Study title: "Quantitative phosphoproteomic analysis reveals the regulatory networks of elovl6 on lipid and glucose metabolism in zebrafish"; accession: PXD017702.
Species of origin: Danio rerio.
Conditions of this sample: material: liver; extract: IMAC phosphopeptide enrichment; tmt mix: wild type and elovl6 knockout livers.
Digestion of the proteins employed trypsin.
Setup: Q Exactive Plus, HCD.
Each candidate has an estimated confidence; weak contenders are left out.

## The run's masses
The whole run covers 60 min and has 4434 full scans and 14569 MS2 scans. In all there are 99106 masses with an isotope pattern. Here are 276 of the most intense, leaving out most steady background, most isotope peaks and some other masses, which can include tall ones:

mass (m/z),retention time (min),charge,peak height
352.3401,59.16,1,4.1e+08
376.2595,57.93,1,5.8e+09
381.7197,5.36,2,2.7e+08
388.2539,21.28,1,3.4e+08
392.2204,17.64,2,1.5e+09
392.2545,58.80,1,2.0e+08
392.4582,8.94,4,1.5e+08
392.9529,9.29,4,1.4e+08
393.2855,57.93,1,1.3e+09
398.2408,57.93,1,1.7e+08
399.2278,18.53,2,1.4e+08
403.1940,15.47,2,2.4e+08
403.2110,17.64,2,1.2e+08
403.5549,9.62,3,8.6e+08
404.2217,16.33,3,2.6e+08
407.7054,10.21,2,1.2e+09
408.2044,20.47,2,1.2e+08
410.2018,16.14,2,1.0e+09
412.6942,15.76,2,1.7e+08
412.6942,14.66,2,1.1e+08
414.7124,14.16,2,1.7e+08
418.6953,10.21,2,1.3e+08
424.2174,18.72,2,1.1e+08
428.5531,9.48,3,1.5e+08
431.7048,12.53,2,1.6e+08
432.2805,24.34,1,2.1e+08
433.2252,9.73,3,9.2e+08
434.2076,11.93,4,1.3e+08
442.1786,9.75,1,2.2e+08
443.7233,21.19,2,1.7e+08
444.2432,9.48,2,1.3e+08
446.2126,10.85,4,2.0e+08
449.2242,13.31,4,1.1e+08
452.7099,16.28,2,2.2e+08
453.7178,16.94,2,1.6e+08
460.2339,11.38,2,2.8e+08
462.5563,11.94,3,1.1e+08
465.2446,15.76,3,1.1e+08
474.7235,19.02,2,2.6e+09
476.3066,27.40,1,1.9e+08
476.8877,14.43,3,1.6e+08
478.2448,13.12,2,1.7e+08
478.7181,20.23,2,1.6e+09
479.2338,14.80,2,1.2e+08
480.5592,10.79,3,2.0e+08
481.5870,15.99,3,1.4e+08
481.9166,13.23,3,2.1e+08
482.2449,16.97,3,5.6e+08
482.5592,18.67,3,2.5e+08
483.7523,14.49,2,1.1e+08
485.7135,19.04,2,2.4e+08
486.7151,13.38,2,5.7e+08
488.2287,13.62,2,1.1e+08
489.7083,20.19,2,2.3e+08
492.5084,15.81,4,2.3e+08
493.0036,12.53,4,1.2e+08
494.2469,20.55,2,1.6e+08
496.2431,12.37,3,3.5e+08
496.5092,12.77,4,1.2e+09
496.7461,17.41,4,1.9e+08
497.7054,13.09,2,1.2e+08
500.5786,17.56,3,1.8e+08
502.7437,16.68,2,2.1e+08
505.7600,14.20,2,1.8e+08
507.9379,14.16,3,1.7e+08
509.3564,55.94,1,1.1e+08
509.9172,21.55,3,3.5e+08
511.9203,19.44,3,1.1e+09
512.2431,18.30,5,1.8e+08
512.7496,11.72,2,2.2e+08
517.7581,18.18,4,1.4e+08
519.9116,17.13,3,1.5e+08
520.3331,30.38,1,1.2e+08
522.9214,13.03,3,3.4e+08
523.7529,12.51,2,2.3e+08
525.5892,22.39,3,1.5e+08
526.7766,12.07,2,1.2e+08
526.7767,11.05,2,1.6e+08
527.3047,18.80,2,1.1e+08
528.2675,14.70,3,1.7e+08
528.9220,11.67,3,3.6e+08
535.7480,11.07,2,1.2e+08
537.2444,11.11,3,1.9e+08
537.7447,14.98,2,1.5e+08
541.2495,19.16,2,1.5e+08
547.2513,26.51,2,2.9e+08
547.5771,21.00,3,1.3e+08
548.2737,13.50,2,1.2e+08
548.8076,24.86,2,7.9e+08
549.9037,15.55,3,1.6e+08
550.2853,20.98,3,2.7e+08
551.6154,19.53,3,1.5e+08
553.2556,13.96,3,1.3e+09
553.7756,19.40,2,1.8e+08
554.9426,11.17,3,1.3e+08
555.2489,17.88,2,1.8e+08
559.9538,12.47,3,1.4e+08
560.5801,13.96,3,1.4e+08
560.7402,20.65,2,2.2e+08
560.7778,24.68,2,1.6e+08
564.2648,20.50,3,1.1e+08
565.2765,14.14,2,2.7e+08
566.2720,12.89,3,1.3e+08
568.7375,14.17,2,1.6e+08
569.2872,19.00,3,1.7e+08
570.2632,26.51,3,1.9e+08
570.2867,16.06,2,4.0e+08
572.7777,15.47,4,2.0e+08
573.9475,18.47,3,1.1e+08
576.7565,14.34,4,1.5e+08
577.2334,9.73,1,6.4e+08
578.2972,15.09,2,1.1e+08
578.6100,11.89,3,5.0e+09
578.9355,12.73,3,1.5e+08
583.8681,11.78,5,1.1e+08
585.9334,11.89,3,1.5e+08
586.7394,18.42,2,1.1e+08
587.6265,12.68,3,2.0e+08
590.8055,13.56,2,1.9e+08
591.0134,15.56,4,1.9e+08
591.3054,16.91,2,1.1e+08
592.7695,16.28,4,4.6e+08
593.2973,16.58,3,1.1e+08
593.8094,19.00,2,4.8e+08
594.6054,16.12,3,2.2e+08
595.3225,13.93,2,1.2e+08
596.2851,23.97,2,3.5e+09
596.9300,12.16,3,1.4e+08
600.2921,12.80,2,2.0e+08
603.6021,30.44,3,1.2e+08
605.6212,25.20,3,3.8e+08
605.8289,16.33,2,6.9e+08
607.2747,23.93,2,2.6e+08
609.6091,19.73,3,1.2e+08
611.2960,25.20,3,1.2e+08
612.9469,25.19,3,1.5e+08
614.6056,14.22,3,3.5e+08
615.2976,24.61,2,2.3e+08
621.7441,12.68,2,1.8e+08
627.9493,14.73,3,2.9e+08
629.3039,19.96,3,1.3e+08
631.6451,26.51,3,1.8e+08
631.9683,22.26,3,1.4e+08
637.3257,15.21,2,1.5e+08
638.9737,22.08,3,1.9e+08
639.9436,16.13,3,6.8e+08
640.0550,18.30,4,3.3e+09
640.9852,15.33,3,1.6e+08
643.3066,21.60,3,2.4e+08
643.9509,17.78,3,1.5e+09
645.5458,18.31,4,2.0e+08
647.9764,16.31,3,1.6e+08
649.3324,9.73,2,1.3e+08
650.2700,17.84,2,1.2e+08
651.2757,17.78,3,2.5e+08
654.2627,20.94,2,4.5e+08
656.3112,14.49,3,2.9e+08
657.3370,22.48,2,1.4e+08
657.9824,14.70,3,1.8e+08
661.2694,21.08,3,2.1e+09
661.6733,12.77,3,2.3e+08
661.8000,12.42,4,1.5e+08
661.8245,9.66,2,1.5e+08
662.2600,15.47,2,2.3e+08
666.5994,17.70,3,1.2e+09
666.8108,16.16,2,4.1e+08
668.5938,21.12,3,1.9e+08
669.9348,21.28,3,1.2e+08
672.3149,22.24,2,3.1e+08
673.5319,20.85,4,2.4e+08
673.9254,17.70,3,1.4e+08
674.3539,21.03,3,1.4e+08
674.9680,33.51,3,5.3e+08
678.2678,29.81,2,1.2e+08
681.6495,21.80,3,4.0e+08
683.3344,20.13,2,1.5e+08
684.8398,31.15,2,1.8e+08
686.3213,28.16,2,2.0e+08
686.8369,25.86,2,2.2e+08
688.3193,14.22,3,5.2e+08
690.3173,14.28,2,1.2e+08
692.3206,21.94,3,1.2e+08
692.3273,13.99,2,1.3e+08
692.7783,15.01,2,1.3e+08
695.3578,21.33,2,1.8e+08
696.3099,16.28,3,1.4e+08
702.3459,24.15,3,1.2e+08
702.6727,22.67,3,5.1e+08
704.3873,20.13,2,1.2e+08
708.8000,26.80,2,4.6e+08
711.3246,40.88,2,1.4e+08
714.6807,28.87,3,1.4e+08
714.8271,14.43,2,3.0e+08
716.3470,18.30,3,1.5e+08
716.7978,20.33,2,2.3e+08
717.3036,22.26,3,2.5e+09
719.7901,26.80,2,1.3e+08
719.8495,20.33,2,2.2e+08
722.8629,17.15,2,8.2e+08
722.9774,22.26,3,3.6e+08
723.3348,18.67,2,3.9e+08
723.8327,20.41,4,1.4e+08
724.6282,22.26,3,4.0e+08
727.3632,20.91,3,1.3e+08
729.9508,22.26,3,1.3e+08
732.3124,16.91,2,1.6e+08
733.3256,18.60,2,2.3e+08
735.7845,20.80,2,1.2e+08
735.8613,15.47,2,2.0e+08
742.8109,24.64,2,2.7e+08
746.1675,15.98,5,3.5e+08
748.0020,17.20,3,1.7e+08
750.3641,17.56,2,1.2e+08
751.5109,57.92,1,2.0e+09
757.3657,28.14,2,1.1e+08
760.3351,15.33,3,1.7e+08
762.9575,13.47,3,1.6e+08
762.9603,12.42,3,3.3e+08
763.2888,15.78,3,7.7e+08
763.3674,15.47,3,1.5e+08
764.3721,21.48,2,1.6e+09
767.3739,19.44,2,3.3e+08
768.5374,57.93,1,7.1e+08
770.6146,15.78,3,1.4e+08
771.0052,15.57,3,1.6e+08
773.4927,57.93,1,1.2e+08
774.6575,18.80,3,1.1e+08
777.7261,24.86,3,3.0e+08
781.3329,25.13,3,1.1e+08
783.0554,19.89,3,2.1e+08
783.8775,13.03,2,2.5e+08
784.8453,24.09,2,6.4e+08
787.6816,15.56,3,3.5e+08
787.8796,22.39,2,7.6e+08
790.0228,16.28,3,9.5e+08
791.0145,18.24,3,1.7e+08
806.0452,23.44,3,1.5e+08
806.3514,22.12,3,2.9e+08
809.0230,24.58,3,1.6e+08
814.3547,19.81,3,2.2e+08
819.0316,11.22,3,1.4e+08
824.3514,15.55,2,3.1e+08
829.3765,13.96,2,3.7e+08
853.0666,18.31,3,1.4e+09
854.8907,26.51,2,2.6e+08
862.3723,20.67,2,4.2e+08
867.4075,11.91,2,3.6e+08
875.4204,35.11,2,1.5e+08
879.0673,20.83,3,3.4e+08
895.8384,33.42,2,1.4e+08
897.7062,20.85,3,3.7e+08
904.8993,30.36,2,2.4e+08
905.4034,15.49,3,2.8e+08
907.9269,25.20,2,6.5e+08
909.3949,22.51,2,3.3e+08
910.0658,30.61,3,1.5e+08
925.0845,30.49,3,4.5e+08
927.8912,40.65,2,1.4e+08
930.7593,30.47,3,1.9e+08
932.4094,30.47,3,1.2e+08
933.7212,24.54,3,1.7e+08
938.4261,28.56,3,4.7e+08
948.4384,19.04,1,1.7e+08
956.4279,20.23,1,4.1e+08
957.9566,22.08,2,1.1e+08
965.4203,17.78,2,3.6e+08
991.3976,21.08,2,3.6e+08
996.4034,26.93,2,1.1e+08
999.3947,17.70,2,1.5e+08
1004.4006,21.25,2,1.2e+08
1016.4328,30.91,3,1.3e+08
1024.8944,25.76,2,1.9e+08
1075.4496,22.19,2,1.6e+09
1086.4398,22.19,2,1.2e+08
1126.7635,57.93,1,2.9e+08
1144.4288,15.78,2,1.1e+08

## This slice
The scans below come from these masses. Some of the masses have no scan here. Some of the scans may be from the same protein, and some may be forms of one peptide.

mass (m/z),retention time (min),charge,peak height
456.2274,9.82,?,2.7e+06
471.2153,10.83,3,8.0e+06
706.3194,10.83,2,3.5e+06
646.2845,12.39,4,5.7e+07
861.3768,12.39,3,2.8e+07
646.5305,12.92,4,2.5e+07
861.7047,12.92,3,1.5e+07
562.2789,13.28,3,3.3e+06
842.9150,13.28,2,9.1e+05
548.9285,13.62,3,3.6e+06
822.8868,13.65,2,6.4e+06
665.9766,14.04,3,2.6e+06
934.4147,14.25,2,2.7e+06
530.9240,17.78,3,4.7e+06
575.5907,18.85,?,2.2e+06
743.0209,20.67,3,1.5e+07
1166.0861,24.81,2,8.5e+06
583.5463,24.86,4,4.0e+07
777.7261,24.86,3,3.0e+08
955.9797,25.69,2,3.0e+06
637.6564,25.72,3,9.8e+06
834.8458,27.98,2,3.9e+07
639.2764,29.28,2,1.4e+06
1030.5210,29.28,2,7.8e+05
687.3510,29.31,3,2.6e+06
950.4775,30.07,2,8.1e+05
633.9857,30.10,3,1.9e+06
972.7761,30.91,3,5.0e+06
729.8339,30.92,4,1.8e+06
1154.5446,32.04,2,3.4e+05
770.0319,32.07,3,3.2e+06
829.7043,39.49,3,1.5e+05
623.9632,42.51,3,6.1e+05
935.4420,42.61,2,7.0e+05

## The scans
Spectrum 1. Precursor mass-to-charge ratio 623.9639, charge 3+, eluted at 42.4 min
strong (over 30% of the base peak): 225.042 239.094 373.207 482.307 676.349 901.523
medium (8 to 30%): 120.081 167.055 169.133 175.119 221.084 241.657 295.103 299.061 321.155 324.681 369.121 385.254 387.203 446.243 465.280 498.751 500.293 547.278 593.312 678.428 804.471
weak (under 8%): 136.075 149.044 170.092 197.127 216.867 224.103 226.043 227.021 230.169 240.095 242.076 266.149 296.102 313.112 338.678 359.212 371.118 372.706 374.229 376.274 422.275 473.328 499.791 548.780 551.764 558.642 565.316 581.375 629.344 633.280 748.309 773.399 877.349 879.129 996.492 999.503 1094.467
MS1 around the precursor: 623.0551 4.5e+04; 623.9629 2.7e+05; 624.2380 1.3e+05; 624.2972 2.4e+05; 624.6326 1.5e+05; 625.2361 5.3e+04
Ion assignments: y(1) 175.12, y(3) 385.25, y(4) 482.31, y(4)++ 241.66, y(5) 581.38, y(6) 678.43, y(9) 999.50, y(10)++ 548.78, b(1) 359.21, b(2) 446.24, b(3) 593.31, y(4)-NH3 465.28, y(7)-H3PO4++ 374.23, y(8)-H3PO4 804.47, y(9)-H3PO4 901.52, y(10)-H3PO4++ 499.79, b(4)-H3PO4 676.35, b(5)-H3PO4 773.40, b(8)-H3PO4 1094.47, a(3) 565.32, PV-CO internal 169.13, PV internal 197.13, immonium F 120.08, tag ion 230.17, y(10)-H3PO4++ M+1 500.29
Best hit: [TMT6plex]-ESFT[Phospho]PPGS[Phospho]PVPPLR - confident
From: Tumor protein D52 isoform X1 (tpd52, A0A8M2B6H9)

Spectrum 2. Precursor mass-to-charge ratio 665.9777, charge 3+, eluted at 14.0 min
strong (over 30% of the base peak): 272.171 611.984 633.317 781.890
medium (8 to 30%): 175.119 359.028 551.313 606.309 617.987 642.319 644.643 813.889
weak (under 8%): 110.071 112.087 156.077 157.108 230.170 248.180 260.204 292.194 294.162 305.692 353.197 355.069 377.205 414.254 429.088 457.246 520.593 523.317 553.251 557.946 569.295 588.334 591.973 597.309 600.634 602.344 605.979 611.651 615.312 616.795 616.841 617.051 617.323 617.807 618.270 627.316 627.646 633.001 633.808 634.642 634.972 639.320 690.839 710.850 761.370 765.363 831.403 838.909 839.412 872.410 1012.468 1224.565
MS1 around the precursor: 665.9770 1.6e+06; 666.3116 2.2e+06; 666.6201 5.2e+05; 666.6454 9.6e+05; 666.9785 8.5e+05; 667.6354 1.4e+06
Ion assignments: y(1) 175.12, y(2) 272.17, b(1) 377.21, b(3) 615.31, y(1)-H2O 157.11, y(5)-H3PO4++ 305.69, y(8)-H3PO4++ 457.25, y(12)-H3PO4++ 642.32, y(13)-H3PO4++ 710.85, y(14)-H3PO4++ 761.37, b(2)-CH4SO 414.25, b(3)-CH4SO 551.31, b(3)-H2O 597.31, b(10)-CH4SO 1224.57, b(13)-H3PO4++ 813.89, p-H3PO4+++ 633.32, p-CH4SO+++ 644.64, immonium H 110.07, immonium R-NH3 112.09, tag ion 230.17
Best hit: [TMT6plex]-M[Oxidation]THPGSETSDRIS[Phospho]PR - confident
From: Scm-like with four MBT domains protein 2 isoform X1 (sfmbt2, A0A8M2BC60)

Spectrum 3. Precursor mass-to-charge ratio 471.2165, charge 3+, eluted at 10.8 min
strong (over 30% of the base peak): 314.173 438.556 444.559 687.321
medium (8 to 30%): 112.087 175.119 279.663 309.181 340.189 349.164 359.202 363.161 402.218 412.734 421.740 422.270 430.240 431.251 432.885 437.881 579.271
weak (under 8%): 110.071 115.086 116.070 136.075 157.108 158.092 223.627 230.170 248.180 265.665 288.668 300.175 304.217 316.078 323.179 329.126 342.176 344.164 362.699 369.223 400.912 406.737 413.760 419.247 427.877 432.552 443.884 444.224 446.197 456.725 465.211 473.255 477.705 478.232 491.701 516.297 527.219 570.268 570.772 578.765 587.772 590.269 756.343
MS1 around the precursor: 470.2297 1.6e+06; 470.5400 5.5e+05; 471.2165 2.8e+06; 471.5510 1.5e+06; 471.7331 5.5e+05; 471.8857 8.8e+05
Ion assignments: y(1) 175.12, y(3) 359.20, y(4) 430.24, y(5) 590.27, y(6) 687.32, y(6)++ 344.16, b(2) 402.22, b(3)++ 279.66, b(4)++ 363.16, b(6)++ 491.70, b(7)++ 527.22, y(1)-H2O 157.11, y(1)-NH3 158.09, y(3)-NH3 342.18, y(7)-H3PO4 756.34, y(8)-H3PO4++ 456.73, b(4)-H3PO4++ 314.17, b(5)-H3PO4++ 362.70, b(7)-H3PO4++ 478.23, p-H3PO4+++ 438.56, p-H2O+++ 465.21, PC[Carbamidomethyl]A internal 329.13, immonium R-NH3 112.09, tag ion 230.17
Best hit: [TMT6plex]-GDRS[Phospho]PC[Carbamidomethyl]APSR - confident
From: Polypyrimidine tract-binding protein 1 (ptbp3, E7FB37)

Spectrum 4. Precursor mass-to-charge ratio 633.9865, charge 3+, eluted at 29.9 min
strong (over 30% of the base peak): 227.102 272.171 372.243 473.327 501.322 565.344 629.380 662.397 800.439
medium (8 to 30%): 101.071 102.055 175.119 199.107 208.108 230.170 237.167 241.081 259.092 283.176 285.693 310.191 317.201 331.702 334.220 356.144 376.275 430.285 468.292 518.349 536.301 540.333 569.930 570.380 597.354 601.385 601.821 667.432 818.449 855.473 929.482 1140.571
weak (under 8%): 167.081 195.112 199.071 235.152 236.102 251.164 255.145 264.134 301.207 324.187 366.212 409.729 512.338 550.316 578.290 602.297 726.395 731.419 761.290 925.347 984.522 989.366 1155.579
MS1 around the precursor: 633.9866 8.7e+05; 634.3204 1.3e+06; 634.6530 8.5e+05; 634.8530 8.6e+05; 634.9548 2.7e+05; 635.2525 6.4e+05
Ion assignments: y(1) 175.12, y(2) 272.17, y(4) 468.29, y(5) 565.34, y(5)++ 283.18, y(6) 662.40, y(6)++ 331.70, b(1) 317.20, b(2) 430.29, b(3) 501.32, b(4) 629.38, b(6) 855.47, b(7) 984.52, y(2)-NH3 255.15, y(7)-H3PO4 731.42, y(7)-H3PO4++ 366.21, y(8)-H3PO4 818.45, y(8)-H3PO4++ 409.73, b(9)-H3PO4 1140.57, a(3) 473.33, a(4) 601.39, PP internal 195.11, PE-CO internal 199.11, PE internal 227.10, EE-H2O internal 241.08, EE internal 259.09, PEE internal 356.14, immonium Q 101.07, immonium E 102.06, tag ion 230.17
Best hit: [TMT6plex]-SIAQPEESS[Phospho]PPPVPR - probable
From: ZZ-type zinc finger-containing protein 3 (zzz3, A5PMR0)

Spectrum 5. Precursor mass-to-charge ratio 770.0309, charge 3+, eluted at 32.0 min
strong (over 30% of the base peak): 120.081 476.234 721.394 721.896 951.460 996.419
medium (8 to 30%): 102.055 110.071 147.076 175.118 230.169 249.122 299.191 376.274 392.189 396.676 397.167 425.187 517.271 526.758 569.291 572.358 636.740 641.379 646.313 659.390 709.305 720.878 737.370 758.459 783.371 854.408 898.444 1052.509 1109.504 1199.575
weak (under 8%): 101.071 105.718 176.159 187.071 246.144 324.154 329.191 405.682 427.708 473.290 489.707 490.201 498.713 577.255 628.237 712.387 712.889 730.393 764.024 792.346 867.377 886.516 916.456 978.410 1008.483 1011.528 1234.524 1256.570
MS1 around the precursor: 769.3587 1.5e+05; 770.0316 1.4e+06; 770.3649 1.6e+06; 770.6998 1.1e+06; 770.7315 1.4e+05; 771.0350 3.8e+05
Ion assignments: y(1) 175.12, y(4) 517.27, y(5) 646.31, y(6) 783.37, y(6)++ 392.19, y(7) 854.41, y(7)++ 427.71, y(8) 951.46, y(8)++ 476.23, y(9) 1052.51, y(9)++ 526.76, y(10) 1199.58, b(1) 397.17, b(4) 709.31, b(6) 867.38, b(7) 996.42, b(8) 1109.50, b(9) 1256.57, b(3)-H2O 577.26, b(5)-H3PO4 712.39, b(5)-H2O 792.35, b(7)-H3PO4 898.44, b(7)-H2O 978.41, b(8)-H3PO4 1011.53, p-H3PO4+++ 737.37, p-H2O+++ 764.02, GE internal 187.07, FT internal 249.12, immonium E 102.06, immonium H 110.07, immonium F 120.08, tag ion 230.17
Best hit: [TMT6plex]-S[Phospho]PTNTGELFTPAHEENVR - confident
From: Mapk-regulated corepressor-interacting protein 1 (mcrip1, Q0P4B9)

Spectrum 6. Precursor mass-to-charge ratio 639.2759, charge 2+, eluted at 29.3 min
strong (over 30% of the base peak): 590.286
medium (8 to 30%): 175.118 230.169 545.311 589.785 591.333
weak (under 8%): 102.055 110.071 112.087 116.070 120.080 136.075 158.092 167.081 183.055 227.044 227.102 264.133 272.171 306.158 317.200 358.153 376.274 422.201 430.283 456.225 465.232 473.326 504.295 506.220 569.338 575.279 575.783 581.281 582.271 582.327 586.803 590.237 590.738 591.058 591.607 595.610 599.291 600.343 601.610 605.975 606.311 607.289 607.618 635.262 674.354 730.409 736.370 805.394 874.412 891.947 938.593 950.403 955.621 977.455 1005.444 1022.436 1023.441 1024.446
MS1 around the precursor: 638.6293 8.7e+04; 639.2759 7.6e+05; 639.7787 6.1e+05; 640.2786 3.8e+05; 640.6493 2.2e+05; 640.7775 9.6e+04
Ion assignments: y(1) 175.12, y(2) 306.16, b(1) 317.20, b(2) 430.28, b(3) 545.31, b(4) 674.35, b(5) 805.39, y(1)-NH3 158.09, y(4)-H3PO4 506.22, y(5)-H3PO4 635.26, b(6)-H3PO4 874.41, p-H3PO4++ 590.29, immonium E 102.06, immonium R-NH3 112.09, tag ion 230.17
Best hit: [TMT6plex]-SLDEMS[Phospho]MR - confident
From: Unconventional myosin-XVIIIa isoform X14 (myo18ab, A0AB32T3Q9)

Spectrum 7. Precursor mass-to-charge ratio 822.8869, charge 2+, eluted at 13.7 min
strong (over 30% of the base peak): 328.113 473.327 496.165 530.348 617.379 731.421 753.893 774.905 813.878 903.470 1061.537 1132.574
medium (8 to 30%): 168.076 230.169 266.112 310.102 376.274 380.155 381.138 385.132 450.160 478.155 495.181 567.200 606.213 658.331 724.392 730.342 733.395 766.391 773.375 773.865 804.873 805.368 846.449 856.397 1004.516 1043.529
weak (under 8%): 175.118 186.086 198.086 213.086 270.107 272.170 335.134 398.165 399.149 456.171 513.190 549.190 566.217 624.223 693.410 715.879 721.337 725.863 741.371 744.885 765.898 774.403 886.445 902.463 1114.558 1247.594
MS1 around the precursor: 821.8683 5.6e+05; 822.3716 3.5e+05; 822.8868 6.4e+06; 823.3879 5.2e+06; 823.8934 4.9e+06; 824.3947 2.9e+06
Ion assignments: y(1) 376.27, y(2) 473.33, y(3) 530.35, y(4) 617.38, y(5) 731.42, y(6) 846.45, y(7) 903.47, y(8) 1004.52, y(9) 1061.54, y(10) 1132.57, y(11) 1247.59, y(13)++ 730.34, b(2) 186.09, b(4) 398.17, b(5) 513.19, y(7)-NH3 886.45, y(9)-H2O 1043.53, y(10)-H2O 1114.56, y(13)-H2O++ 721.34, b(2)-H2O 168.08, b(3)-NH3 266.11, b(4)-H2O 380.16, b(4)-NH3 381.14, b(5)-H2O 495.18, b(5)-NH3 496.17, b(6)-H2O 566.22, b(6)-NH3 567.20, b(7)-NH3 624.22, p-H2O++ 813.88, PD internal 213.09, GPD internal 270.11, PDD internal 328.11, GPDD internal 385.13, PDDA internal 399.15, PDDAG internal 456.17, tag ion 230.17
Best hit: QGPDDAGTGDNSGPK[TMT6plex] - confident
From: Unconventional myosin-XVIIIa isoform X14 (myo18ab, A0AB32T3Q9)

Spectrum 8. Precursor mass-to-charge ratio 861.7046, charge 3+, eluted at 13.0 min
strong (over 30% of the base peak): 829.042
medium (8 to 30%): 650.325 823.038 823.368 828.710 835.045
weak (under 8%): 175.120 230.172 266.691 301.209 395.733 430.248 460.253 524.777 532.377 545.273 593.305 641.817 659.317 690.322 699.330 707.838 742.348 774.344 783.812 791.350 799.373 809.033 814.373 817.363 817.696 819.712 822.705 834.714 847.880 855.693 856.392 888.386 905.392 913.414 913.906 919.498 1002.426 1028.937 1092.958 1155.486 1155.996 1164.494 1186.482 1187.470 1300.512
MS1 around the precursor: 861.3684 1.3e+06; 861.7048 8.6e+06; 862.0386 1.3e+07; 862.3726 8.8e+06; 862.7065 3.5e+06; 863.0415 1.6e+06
Ion assignments: y(1) 175.12, y(2) 532.38, y(2)++ 266.69, y(4)++ 395.73, y(5) 919.50, y(5)++ 460.25, y(6)++ 524.78, y(7)++ 593.31, y(8)++ 650.33, y(9)++ 707.84, y(10)++ 791.35, y(12)++ 905.39, b(1) 301.21, b(2) 430.25, b(4) 659.32, b(5) 774.34, b(6) 888.39, b(7) 1002.43, y(8)-NH3++ 641.82, y(9)-NH3++ 699.33, y(10)-H3PO4++ 742.35, y(11)-H3PO4++ 799.37, y(12)-H3PO4++ 856.39, y(13)-H3PO4++ 913.91, y(16)-H3PO4++ 1092.96, b(9)-H3PO4 1186.48, b(10)-H3PO4 1300.51, b(12)-H3PO4++ 783.81, b(16)-H3PO4++ 1156.00, p-H3PO4+++ 829.04, p-H2O+++ 855.69, tag ion 230.17
Best hit: [TMT6plex]-AENDN[Deamidated]NNS[Phospho]DNHEEEEK[TMT6plex]R - probable
From: Ribosome biogenesis protein BRX1 homolog (bxdc2, A0A0R4IBJ2)

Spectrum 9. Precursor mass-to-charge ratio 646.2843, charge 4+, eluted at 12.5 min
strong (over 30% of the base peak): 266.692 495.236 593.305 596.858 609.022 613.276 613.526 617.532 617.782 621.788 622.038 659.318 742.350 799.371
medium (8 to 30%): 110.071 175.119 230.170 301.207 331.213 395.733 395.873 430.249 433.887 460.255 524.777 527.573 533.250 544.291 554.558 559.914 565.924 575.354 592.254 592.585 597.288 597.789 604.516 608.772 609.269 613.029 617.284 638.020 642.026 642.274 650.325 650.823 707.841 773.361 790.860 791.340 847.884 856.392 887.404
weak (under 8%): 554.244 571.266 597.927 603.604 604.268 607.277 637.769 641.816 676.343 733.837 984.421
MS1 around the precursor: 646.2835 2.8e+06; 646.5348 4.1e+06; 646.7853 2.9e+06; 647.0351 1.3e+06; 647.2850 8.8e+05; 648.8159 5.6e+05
Against scan 8, this peptide measures about 0.98 Da lighter. Recurring here: that scan's y(2)++, y(4)++, y(5)++, y(6)++, y(7)++, y(8)++, y(9)++ and y(10)++. Shifted by that mass: that scan's b(5) to 773.36, b(6) to 887.40.
Ion assignments: y(1) 175.12, y(2)++ 266.69, y(3)++ 331.21, y(4)++ 395.73, y(5)++ 460.26, y(6)++ 524.78, y(7)++ 593.31, y(7)+++ 395.87, y(8)++ 650.33, y(8)+++ 433.89, y(9)++ 707.84, y(10)++ 791.34, b(1) 301.21, b(2) 430.25, b(3) 544.29, b(4) 659.32, b(5) 773.36, b(6) 887.40, y(8)-NH3++ 641.82, y(10)-H3PO4++ 742.35, y(11)-H3PO4++ 799.37, y(12)-H3PO4++ 856.39, b(7)-NH3 984.42, p-H3PO4++++ 621.79, p-NH3++++ 642.03, immonium H 110.07, tag ion 230.17, p-H3PO4++++ M+1 622.04, p-NH3++++ M+1 642.27, y(8)++ M+1 650.82
Best hit: [TMT6plex]-AENDNNNS[Phospho]DNHEEEEK[TMT6plex]R - confident
From: Ribosome biogenesis protein BRX1 homolog (bxdc2, A0A0R4IBJ2)

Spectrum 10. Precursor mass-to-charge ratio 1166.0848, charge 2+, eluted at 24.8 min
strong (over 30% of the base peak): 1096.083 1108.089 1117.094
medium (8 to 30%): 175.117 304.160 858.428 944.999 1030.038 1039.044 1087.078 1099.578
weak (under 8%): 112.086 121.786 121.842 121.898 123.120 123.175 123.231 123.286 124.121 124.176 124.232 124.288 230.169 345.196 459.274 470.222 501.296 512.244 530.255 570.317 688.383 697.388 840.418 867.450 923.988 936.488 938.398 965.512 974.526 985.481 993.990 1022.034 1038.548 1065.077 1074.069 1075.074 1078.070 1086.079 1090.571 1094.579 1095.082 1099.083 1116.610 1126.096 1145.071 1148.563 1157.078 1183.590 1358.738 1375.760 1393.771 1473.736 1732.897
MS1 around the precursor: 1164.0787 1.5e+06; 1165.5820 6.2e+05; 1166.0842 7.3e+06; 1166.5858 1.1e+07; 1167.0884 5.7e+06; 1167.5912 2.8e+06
Ion assignments: y(1) 175.12, y(2) 304.16, y(4) 530.26, y(7) 858.43, y(10) 1183.59, y(16)++ 993.99, b(1) 345.20, b(2) 501.30, b(7) 1148.56, b(10) 1473.74, y(4)-H2O 512.24, y(7)-H2O 840.42, y(15)-H3PO4 1732.90, y(16)-H3PO4++ 945.00, y(16)-NH3++ 985.48, b(3)-H3PO4 570.32, b(10)-H3PO4 1375.76, b(10)-H3PO4++ 688.38, b(15)-H3PO4++ 965.51, b(16)-H3PO4++ 1030.04, p-H3PO4++ 1117.09, p-H2O++ 1157.08, immonium R-NH3 112.09, tag ion 230.17
Best hit: [TMT6plex]-DRS[Phospho]PVRQPIDNLTPEER - confident
From: RNA-binding motif protein 39a (rbm39a, Q803H1)

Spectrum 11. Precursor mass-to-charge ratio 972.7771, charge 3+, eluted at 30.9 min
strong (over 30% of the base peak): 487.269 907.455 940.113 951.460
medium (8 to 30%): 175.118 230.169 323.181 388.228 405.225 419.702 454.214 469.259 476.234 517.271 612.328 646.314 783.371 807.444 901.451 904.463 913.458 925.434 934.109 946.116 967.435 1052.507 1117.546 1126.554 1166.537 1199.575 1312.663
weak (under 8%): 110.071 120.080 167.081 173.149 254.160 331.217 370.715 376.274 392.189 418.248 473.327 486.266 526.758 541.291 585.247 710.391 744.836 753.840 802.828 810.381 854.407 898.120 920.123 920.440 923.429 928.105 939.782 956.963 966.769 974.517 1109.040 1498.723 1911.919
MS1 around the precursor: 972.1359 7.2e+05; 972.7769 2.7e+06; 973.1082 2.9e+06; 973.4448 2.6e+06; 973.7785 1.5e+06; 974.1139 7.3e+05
Relative to scan 5, this peptide measures about 608.24 Da heavier. The peaks in common include scan 5's y(6), y(6)++, y(7), y(8), y(8)++, y(9), y(9)++ and y(10).
Ion assignments: y(1) 175.12, y(3) 388.23, y(4) 517.27, y(5) 646.31, y(6) 783.37, y(6)++ 392.19, y(7) 854.41, y(8) 951.46, y(8)++ 476.23, y(9) 1052.51, y(9)++ 526.76, y(10) 1199.58, y(11) 1312.66, y(13) 1498.72, y(17) 1911.92, y(20)++ 1166.54, b(1) 331.22, b(2) 418.25, b(3) 585.25, b(5)++ 419.70, b(12)++ 802.83, y(20)-H3PO4++ 1117.55, b(3)-H3PO4 487.27, b(5)-H3PO4++ 370.72, b(6)-H3PO4++ 454.21, b(12)-H3PO4++ 753.84, b(13)-H3PO4++ 810.38, p-H3PO4+++ 940.11, p-H2O+++ 966.77, PR internal 254.16, immonium H 110.07, immonium F 120.08, tag ion 230.17
Best hit: [TMT6plex]-TSS[Phospho]PRS[Phospho]PTNTGELFTPAHEENVR - probable
From: Mapk-regulated corepressor-interacting protein 1 (mcrip1, Q0P4B9)

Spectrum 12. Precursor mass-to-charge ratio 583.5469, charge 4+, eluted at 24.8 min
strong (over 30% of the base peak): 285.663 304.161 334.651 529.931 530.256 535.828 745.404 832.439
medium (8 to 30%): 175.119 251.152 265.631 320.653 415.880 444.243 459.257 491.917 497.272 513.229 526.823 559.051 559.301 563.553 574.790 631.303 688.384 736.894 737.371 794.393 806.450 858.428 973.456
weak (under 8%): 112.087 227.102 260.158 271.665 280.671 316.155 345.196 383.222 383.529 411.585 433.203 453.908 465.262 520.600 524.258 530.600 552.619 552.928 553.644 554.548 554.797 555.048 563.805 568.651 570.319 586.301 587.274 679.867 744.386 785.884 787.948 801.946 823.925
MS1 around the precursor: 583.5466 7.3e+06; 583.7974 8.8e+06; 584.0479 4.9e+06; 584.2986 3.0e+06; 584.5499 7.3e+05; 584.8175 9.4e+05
Same neutral mass as scan 10, at another charge and at about the same time. Shared peaks include that scan's b(1), y(1), y(2), y(4) and y(7).
Ion assignments: y(1) 175.12, y(2) 304.16, y(3) 433.20, y(4) 530.26, y(4)++ 265.63, y(5) 631.30, y(5)++ 316.16, y(6) 744.39, y(7) 858.43, y(8) 973.46, y(14)++ 832.44, b(1) 345.20, b(2)++ 251.15, b(3)++ 334.65, b(7)++ 574.79, b(7)+++ 383.53, b(8)+++ 415.88, b(10)++ 737.37, b(10)+++ 491.92, b(11)++ 794.39, b(11)+++ 529.93, y(4)-NH3 513.23, y(14)-NH3++ 823.93, b(3)-H3PO4 570.32, b(3)-H3PO4++ 285.66, b(10)-H3PO4++ 688.38, b(11)-H3PO4++ 745.40, b(11)-NH3++ 785.88, b(12)-H3PO4++ 801.95, p-H3PO4++++ 559.05, PE internal 227.10, immonium R-NH3 112.09, p-H3PO4++++ M+1 559.30
Best hit: [TMT6plex]-DRS[Phospho]PVRQPIDNLTPEER - confident
From: RNA-binding motif protein 39a (rbm39a, Q803H1)

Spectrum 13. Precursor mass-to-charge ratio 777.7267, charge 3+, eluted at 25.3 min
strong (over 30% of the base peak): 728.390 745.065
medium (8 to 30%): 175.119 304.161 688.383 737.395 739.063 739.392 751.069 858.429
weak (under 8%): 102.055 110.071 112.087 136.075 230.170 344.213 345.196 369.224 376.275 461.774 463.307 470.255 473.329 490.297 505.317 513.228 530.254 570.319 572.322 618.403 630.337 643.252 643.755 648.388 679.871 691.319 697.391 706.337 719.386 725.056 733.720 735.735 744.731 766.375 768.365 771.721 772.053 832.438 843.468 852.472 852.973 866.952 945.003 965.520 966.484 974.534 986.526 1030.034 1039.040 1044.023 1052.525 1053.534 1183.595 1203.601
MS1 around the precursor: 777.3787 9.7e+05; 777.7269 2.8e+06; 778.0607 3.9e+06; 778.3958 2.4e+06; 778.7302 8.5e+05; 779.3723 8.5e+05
The same neutral mass as scan 12, at another charge. The peaks in common include that scan's b(1), y(1), y(2), y(4), y(7) and y(14)++.
Ion assignments: y(1) 175.12, y(2) 304.16, y(4) 530.25, y(7) 858.43, y(10) 1183.60, y(14)++ 832.44, b(1) 345.20, y(4)-NH3 513.23, y(15)-H3PO4++ 866.95, y(16)-H3PO4++ 945.00, b(3)-H3PO4 570.32, b(6)-H3PO4++ 461.77, b(10)-H3PO4++ 688.38, b(13)-H3PO4++ 852.47, b(15)-H3PO4++ 965.52, b(16)-H3PO4++ 1030.03, p-H3PO4+++ 745.07, p-H2O+++ 771.72, p-NH3+++ 772.05, immonium E 102.06, immonium R-NH3 112.09, tag ion 230.17, b(13)-H3PO4++ M+1 852.97
Best hit: [TMT6plex]-DRS[Phospho]PVRQPIDNLTPEER - confident
From: RNA-binding motif protein 39a (rbm39a, Q803H1)

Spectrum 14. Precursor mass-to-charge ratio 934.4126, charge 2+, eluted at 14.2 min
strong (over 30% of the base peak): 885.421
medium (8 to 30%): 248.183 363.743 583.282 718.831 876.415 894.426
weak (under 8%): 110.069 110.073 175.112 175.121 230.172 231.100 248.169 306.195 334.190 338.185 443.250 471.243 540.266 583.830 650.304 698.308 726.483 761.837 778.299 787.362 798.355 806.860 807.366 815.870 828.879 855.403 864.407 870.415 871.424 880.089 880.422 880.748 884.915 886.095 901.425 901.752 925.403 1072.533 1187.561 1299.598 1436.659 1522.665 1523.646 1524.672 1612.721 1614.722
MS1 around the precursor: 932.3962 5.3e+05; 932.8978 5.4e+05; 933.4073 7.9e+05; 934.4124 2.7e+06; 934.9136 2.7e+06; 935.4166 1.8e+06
Ion assignments: none
Best hit: not identified

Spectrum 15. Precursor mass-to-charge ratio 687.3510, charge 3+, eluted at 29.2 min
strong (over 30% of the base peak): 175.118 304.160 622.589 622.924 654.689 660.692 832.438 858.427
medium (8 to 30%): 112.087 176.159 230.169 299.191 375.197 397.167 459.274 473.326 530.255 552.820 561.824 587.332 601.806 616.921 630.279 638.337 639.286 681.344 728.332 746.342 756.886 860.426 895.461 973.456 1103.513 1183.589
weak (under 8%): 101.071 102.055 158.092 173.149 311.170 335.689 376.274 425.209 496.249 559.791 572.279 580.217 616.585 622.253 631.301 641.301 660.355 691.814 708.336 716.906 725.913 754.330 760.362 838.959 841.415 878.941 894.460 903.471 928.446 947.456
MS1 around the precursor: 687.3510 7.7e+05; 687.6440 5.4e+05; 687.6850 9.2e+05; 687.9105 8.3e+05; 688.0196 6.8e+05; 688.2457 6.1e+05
Relative to scan 10, the neutral mass is about 271.12 Da lighter. The peaks in common include that scan's y(1), y(2), y(4), y(7) and y(10).
Ion assignments: y(1) 175.12, y(2) 304.16, y(4) 530.26, y(5) 631.30, y(7) 858.43, y(8) 973.46, y(10) 1183.59, y(14)++ 832.44, b(1) 397.17, b(4)++ 375.20, b(8)++ 601.81, b(13)++ 878.94, y(1)-NH3 158.09, b(5)-NH3 860.43, b(8)-H3PO4++ 552.82, b(11)-H3PO4++ 716.91, b(11)-H2O++ 756.89, p-H3PO4+++ 654.69, p-H2O+++ 681.34, immonium Q 101.07, immonium E 102.06, immonium R-NH3 112.09, tag ion 230.17
Best hit: [TMT6plex]-S[Phospho]PVRQPIDNLTPEER - confident
From: RNA-binding motif protein 39a (rbm39a, Q803H1)

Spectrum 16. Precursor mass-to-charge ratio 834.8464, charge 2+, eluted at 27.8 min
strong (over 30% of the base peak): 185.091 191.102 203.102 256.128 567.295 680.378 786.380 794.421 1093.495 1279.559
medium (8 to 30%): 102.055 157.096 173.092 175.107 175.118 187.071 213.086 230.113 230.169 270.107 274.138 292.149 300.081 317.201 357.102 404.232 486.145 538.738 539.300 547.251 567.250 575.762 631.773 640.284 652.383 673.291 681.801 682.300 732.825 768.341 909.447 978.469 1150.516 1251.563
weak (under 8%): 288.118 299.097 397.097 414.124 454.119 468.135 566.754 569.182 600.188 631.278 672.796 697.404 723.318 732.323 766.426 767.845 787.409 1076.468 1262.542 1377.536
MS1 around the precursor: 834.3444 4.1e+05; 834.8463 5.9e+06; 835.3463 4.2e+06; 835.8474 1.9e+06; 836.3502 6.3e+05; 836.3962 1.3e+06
Ion assignments: y(2) 191.10, y(3) 292.15, b(1) 317.20, b(2) 404.23, b(3) 567.30, b(4) 680.38, b(5) 794.42, b(6) 909.45, b(10) 1377.54, y(2)-H2O 173.09, y(3)-H2O 274.14, b(7)-H3PO4 978.47, b(8)-H3PO4 1093.50, b(9)-H3PO4 1150.52, b(10)-H3PO4 1279.56, a(3) 539.30, a(4) 652.38, a(5) 766.43, TT-CO internal 175.11, TT-H2O internal 185.09, GE internal 187.07, TT internal 203.10, GET-H2O internal 270.11, GET internal 288.12, immonium E 102.06, tag ion 230.17
Best hit: [TMT6plex]-SSYLNDS[Phospho]DGETTA - confident
From: Unconventional myosin-XVIIIa isoform X24 (myo18ab, A0AC58HCX0)

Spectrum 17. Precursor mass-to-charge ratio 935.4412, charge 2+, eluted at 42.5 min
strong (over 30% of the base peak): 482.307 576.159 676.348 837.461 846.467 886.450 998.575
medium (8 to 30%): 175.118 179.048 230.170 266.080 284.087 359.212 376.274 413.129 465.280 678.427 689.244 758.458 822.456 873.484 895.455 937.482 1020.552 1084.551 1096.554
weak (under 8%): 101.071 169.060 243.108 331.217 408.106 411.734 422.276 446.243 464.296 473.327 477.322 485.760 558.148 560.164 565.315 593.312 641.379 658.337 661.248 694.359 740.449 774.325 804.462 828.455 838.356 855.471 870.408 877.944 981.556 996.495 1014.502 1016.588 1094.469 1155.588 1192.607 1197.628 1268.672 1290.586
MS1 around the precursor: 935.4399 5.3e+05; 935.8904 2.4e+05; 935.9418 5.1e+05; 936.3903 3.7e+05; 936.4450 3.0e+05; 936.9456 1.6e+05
The same neutral mass as scan 1, in a different charge state and at about the same time. Shared peaks include scan 1's b(1), b(2), b(3), y(1), y(4) and y(6).
Ion assignments: y(1) 175.12, y(4) 482.31, y(6) 678.43, y(10) 1096.55, b(1) 359.21, b(2) 446.24, b(3) 593.31, b(4) 774.33, y(4)-H2O 464.30, y(4)-NH3 465.28, y(8)-H3PO4 804.46, y(10)-H3PO4 998.58, b(4)-H3PO4 676.35, b(8)-H3PO4 1094.47, b(10)-H3PO4 1290.59, a(1) 331.22, a(3) 565.32, p-H3PO4++ 886.45, tag ion 230.17
Best hit: [TMT6plex]-ESFT[Phospho]PPGS[Phospho]PVPPLR - confident
From: Tumor protein D52 isoform X1 (tpd52, A0A8M2B6H9)

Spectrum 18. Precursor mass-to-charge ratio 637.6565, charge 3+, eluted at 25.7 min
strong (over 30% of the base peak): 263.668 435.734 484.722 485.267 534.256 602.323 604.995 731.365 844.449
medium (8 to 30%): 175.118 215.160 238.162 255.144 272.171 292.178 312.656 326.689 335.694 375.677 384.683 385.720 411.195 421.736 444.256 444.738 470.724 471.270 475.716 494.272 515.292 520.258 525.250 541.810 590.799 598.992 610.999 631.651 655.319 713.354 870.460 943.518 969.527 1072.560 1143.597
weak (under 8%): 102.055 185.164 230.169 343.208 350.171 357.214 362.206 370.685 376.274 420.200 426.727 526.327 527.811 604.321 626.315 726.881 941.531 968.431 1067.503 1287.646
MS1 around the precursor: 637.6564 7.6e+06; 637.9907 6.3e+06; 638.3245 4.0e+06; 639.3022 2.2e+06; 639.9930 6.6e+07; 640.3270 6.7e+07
Ion assignments: y(1) 175.12, y(2) 272.17, y(3) 343.21, y(4) 444.26, y(5) 515.29, y(6) 602.32, y(7) 731.37, y(8) 844.45, y(9) 943.52, y(10) 1072.56, y(11) 1143.60, y(13) 1287.65, b(3)++ 312.66, b(5)++ 384.68, b(6)++ 420.20, b(7) 968.43, b(7)++ 484.72, b(8) 1067.50, b(8)++ 534.26, b(9)++ 590.80, b(10)++ 655.32, y(2)-NH3 255.14, y(7)-H2O 713.35, b(3)-H3PO4 526.33, b(3)-H3PO4++ 263.67, b(4)-H3PO4++ 292.18, b(5)-H3PO4++ 335.69, b(5)-H2O++ 375.68, b(6)-H2O++ 411.20, b(7)-H3PO4 870.46, b(7)-H3PO4++ 435.73, b(7)-H2O++ 475.72, b(8)-H3PO4 969.53, b(8)-H3PO4++ 485.27, b(8)-H2O++ 525.25, b(9)-H3PO4++ 541.81, p-H3PO4+++ 605.00, p-H2O+++ 631.65, immonium E 102.06, tag ion 230.17
Best hit: [TMT6plex]-RAS[Phospho]GSAEVIESATAPR - confident
From: Lysine-specific demethylase (kdm3b, A0A8M2BKX2)

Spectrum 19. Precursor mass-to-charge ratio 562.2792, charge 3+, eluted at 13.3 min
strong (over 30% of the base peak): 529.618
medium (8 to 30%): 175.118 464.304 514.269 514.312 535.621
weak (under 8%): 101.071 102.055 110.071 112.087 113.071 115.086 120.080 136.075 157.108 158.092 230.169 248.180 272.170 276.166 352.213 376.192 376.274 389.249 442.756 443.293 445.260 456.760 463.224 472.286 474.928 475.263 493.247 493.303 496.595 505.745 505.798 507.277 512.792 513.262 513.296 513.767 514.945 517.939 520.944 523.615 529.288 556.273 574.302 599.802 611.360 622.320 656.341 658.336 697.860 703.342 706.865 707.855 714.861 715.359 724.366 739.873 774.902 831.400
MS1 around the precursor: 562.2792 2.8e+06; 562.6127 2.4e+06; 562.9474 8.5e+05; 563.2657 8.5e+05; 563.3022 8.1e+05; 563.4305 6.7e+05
Ion assignments: y(1) 175.12, y(2) 276.17, y(3) 389.25, b(2) 445.26, b(3) 574.30, b(4) 703.34, b(5) 831.40, y(1)-H2O 157.11, y(1)-NH3 158.09, y(4)-H3PO4 472.29, y(7)-H3PO4++ 442.76, y(8)-H3PO4++ 507.28, y(10)-H3PO4++ 622.32, b(8)-H3PO4++ 599.80, b(9)-H3PO4++ 656.34, b(10)-H3PO4++ 706.87, p-H3PO4+++ 529.62, immonium Q 101.07, immonium E 102.06, immonium R-NH3 112.09, tag ion 230.17
Best hit: [TMT6plex]-NTEEQQRT[Phospho]LTR - confident
From: Mitogen-activated protein kinase kinase kinase kinase (map4k2, Q1RLZ2)

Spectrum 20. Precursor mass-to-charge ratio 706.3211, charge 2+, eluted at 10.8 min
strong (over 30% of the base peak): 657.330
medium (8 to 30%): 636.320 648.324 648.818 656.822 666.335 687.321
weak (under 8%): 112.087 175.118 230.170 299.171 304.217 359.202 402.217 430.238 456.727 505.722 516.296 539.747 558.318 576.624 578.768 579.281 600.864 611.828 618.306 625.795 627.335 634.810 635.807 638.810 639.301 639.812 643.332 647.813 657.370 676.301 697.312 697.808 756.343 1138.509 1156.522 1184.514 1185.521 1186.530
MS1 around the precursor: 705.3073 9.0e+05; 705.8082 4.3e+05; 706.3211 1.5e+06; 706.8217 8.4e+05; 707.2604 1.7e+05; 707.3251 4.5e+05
The same neutral mass as scan 3, at another charge and at about the same time. Recurring here: scan 3's b(2), y(1), y(3), y(4) and y(6).
Ion assignments: y(1) 175.12, y(3) 359.20, y(4) 430.24, y(6) 687.32, b(2) 402.22, b(3) 558.32, y(7)-H3PO4 756.34, y(8)-H3PO4++ 456.73, b(4)-H3PO4 627.34, p-H3PO4++ 657.33, p-H2O++ 697.31, p-NH3++ 697.81, immonium R-NH3 112.09, tag ion 230.17
Best hit: [TMT6plex]-GDRS[Phospho]PC[Carbamidomethyl]APSR - confident
From: Polypyrimidine tract-binding protein 1 (ptbp3, E7FB37)

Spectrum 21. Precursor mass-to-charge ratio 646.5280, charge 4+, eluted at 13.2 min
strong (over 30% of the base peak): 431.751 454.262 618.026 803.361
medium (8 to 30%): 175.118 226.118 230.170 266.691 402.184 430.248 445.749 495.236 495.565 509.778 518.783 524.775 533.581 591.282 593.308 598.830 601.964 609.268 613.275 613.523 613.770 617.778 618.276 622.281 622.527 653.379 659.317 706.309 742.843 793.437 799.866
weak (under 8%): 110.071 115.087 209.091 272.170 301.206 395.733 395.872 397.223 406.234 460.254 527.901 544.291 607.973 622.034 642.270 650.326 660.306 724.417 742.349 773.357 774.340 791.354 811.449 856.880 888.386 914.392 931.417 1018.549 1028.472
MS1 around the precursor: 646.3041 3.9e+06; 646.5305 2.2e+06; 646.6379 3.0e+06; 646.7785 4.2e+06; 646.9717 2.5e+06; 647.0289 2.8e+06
Ion assignments: y(1) 175.12, y(2)++ 266.69, y(4)++ 395.73, y(5)++ 460.25, y(6)++ 524.78, y(7)++ 593.31, y(7)+++ 395.87, y(8)++ 650.33, y(13)+++ 642.27, b(1) 301.21, b(2) 430.25, b(3) 544.29, b(4) 659.32, b(5) 773.36, b(6) 888.39, y(10)-H3PO4++ 742.35, y(12)-H3PO4++ 856.88, p-H3PO4++++ 622.03, immonium H 110.07, tag ion 230.17, p-H3PO4++++ M+1 622.28, p-H3PO4++++ M+2 622.53
Best hit: [TMT6plex]-AENDNN[Deamidated]NS[Phospho]DNHEEEEK[TMT6plex]R - possible / [TMT6plex]-AENDNNN[Deamidated]S[Phospho]DNHEEEEK[TMT6plex]R - unlikely / [TMT6plex]-AENDN[Deamidated]NNS[Phospho]DNHEEEEK[TMT6plex]R - unlikely
From: Ribosome biogenesis protein BRX1 homolog (bxdc2, A0A0R4IBJ2)

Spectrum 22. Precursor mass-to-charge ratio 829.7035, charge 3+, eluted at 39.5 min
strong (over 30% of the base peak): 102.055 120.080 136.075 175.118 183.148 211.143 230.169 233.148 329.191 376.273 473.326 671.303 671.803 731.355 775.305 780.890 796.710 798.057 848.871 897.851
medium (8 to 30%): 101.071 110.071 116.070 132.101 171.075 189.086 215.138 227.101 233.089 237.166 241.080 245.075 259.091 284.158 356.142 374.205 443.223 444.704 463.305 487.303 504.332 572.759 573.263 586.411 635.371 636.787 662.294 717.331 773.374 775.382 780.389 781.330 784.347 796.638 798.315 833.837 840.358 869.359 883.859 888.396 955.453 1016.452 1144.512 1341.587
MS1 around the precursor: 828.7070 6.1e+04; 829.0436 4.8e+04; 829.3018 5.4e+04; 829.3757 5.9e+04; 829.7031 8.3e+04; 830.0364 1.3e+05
Ion assignments: y(1) 132.10, y(2) 233.15, b(4) 773.37, b(5) 888.40, b(5)++ 444.70, b(7) 1016.45, b(8) 1144.51, b(8)++ 572.76, b(9)++ 636.79, b(13)++ 897.85, y(2)-H2O 215.14, b(10)-H3PO4 1341.59, b(10)-H3PO4++ 671.30, b(12)-H3PO4++ 784.35, b(13)-H3PO4++ 848.87, PEE internal 356.14, PIY internal 374.21, immonium Q 101.07, immonium E 102.06, immonium H 110.07, immonium Y 136.08, tag ion 230.17, b(8)++ M+1 573.26, b(10)-H3PO4++ M+1 671.80
Best hit: [TMT6plex]-YENHDAGQQS[Phospho]PEEPIYSTL - confident
From: Chloride intracellular channel protein (clic5b, Q6NXB5)

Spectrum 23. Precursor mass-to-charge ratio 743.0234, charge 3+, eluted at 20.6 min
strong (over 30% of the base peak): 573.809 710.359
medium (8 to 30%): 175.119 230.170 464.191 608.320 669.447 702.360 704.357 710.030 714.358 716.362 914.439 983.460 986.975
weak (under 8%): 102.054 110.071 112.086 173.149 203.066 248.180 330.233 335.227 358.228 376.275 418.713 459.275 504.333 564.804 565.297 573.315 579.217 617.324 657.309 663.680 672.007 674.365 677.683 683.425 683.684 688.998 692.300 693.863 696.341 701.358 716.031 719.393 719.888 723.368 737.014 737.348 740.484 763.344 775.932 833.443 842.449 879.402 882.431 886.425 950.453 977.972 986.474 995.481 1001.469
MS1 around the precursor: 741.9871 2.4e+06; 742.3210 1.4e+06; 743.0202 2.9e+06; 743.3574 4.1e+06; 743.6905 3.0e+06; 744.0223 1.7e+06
Ion assignments: y(1) 175.12, y(3) 464.19, y(4) 579.22, y(5) 692.30, y(7)++ 573.81, y(8)++ 657.31, y(10)++ 763.34, b(1) 358.23, b(2) 459.28, b(3) 573.32, b(4) 702.36, b(6) 914.44, b(11)++ 882.43, y(7)-H2O++ 564.80, y(7)-NH3++ 565.30, y(8)-H3PO4++ 608.32, y(10)-H3PO4++ 714.36, y(13)-H3PO4++ 886.43, b(7)-H3PO4 983.46, b(9)-H3PO4++ 719.39, b(10)-H3PO4++ 775.93, b(11)-H3PO4++ 833.44, b(13)-H3PO4++ 977.97, a(1) 330.23, a(4) 674.37, p-H3PO4+++ 710.36, p-H2O+++ 737.01, p-NH3+++ 737.35, PK[TMT6plex]ID internal 683.43, immonium E 102.05, immonium R-NH3 112.09, tag ion 230.17, b(9)-H3PO4++ M+1 719.89
Best hit: [TMT6plex]-QTNEPDS[Phospho]PK[TMT6plex]IDC[Carbamidomethyl]ER - confident
From: ZZ-type zinc finger-containing protein 3 (zzz3, A5PMR0)

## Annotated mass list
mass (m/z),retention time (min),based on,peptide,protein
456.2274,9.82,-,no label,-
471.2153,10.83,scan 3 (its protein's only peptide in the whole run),[TMT6plex]-GDRS[Phospho]PC[Carbamidomethyl]APSR,ptbp3 (rests on one peptide)
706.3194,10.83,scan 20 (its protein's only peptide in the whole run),[TMT6plex]-GDRS[Phospho]PC[Carbamidomethyl]APSR,ptbp3 (rests on one peptide)
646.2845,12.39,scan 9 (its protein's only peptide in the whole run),[TMT6plex]-AENDNNNS[Phospho]DNHEEEEK[TMT6plex]R,bxdc2 (rests on one peptide)
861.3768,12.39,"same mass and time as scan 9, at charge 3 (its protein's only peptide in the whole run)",[TMT6plex]-AENDNNNS[Phospho]DNHEEEEK[TMT6plex]R,bxdc2 (rests on one peptide)
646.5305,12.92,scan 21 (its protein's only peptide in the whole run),[TMT6plex]-AENDNN[Deamidated]NS[Phospho]DNHEEEEK[TMT6plex]R (uncertain),bxdc2 (rests on one peptide)
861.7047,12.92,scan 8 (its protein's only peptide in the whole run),[TMT6plex]-AENDN[Deamidated]NNS[Phospho]DNHEEEEK[TMT6plex]R,bxdc2 (rests on one peptide)
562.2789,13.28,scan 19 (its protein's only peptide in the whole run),[TMT6plex]-NTEEQQRT[Phospho]LTR,map4k2 (rests on one peptide)
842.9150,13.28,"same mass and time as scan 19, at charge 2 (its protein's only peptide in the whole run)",[TMT6plex]-NTEEQQRT[Phospho]LTR,map4k2 (rests on one peptide)
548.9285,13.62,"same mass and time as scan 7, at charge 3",QGPDDAGTGDNSGPK[TMT6plex],myo18ab
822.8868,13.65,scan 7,QGPDDAGTGDNSGPK[TMT6plex],myo18ab
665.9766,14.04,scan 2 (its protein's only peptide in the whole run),[TMT6plex]-M[Oxidation]THPGSETSDRIS[Phospho]PR,sfmbt2 (rests on one peptide)
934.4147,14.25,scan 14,no label,-
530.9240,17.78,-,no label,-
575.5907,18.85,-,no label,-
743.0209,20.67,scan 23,[TMT6plex]-QTNEPDS[Phospho]PK[TMT6plex]IDC[Carbamidomethyl]ER,zzz3
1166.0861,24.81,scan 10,[TMT6plex]-DRS[Phospho]PVRQPIDNLTPEER,rbm39a
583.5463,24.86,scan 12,[TMT6plex]-DRS[Phospho]PVRQPIDNLTPEER,rbm39a
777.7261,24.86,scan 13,[TMT6plex]-DRS[Phospho]PVRQPIDNLTPEER,rbm39a
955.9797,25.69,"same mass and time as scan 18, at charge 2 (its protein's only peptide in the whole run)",[TMT6plex]-RAS[Phospho]GSAEVIESATAPR,kdm3b (rests on one peptide)
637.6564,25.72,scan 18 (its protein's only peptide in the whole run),[TMT6plex]-RAS[Phospho]GSAEVIESATAPR,kdm3b (rests on one peptide)
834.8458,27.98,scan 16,[TMT6plex]-SSYLNDS[Phospho]DGETTA,myo18ab
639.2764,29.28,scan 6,[TMT6plex]-SLDEMS[Phospho]MR,myo18ab
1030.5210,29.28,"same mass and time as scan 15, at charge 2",[TMT6plex]-S[Phospho]PVRQPIDNLTPEER,rbm39a
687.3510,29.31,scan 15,[TMT6plex]-S[Phospho]PVRQPIDNLTPEER,rbm39a
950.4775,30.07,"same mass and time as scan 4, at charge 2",[TMT6plex]-SIAQPEESS[Phospho]PPPVPR,zzz3
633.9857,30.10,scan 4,[TMT6plex]-SIAQPEESS[Phospho]PPPVPR,zzz3
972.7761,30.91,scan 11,[TMT6plex]-TSS[Phospho]PRS[Phospho]PTNTGELFTPAHEENVR,mcrip1
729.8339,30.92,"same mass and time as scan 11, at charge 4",[TMT6plex]-TSS[Phospho]PRS[Phospho]PTNTGELFTPAHEENVR,mcrip1
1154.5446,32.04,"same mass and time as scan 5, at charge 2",[TMT6plex]-S[Phospho]PTNTGELFTPAHEENVR,mcrip1
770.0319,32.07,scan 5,[TMT6plex]-S[Phospho]PTNTGELFTPAHEENVR,mcrip1
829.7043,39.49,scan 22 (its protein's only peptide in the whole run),[TMT6plex]-YENHDAGQQS[Phospho]PEEPIYSTL,clic5b (rests on one peptide)
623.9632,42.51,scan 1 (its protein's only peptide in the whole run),[TMT6plex]-ESFT[Phospho]PPGS[Phospho]PVPPLR,tpd52 (rests on one peptide)
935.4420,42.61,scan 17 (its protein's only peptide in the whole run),[TMT6plex]-ESFT[Phospho]PPGS[Phospho]PVPPLR,tpd52 (rests on one peptide)

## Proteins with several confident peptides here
- Scans 4 and 23: 2 peptides of ZZ-type zinc finger-containing protein 3 (zzz3, A5PMR0). These scans cover residues 32-46 and 247-260 of its 871 residues.
- Scans 5 and 11: 2 peptides of Mapk-regulated corepressor-interacting protein 1 (mcrip1, Q0P4B9). These scans cover residues 15-37 of its 97 residues.
- Scans 6 and 7: 2 peptides of Unconventional myosin-XVIIIa isoform X14 (myo18ab, A0AB32T3Q9). These scans cover residues 35-42 and 806-820 of its 2555 residues.
- Scans 10, 12, 13 and 15: 2 peptides of RNA-binding motif protein 39a (rbm39a, Q803H1). These scans cover residues 130-146 of its 523 residues.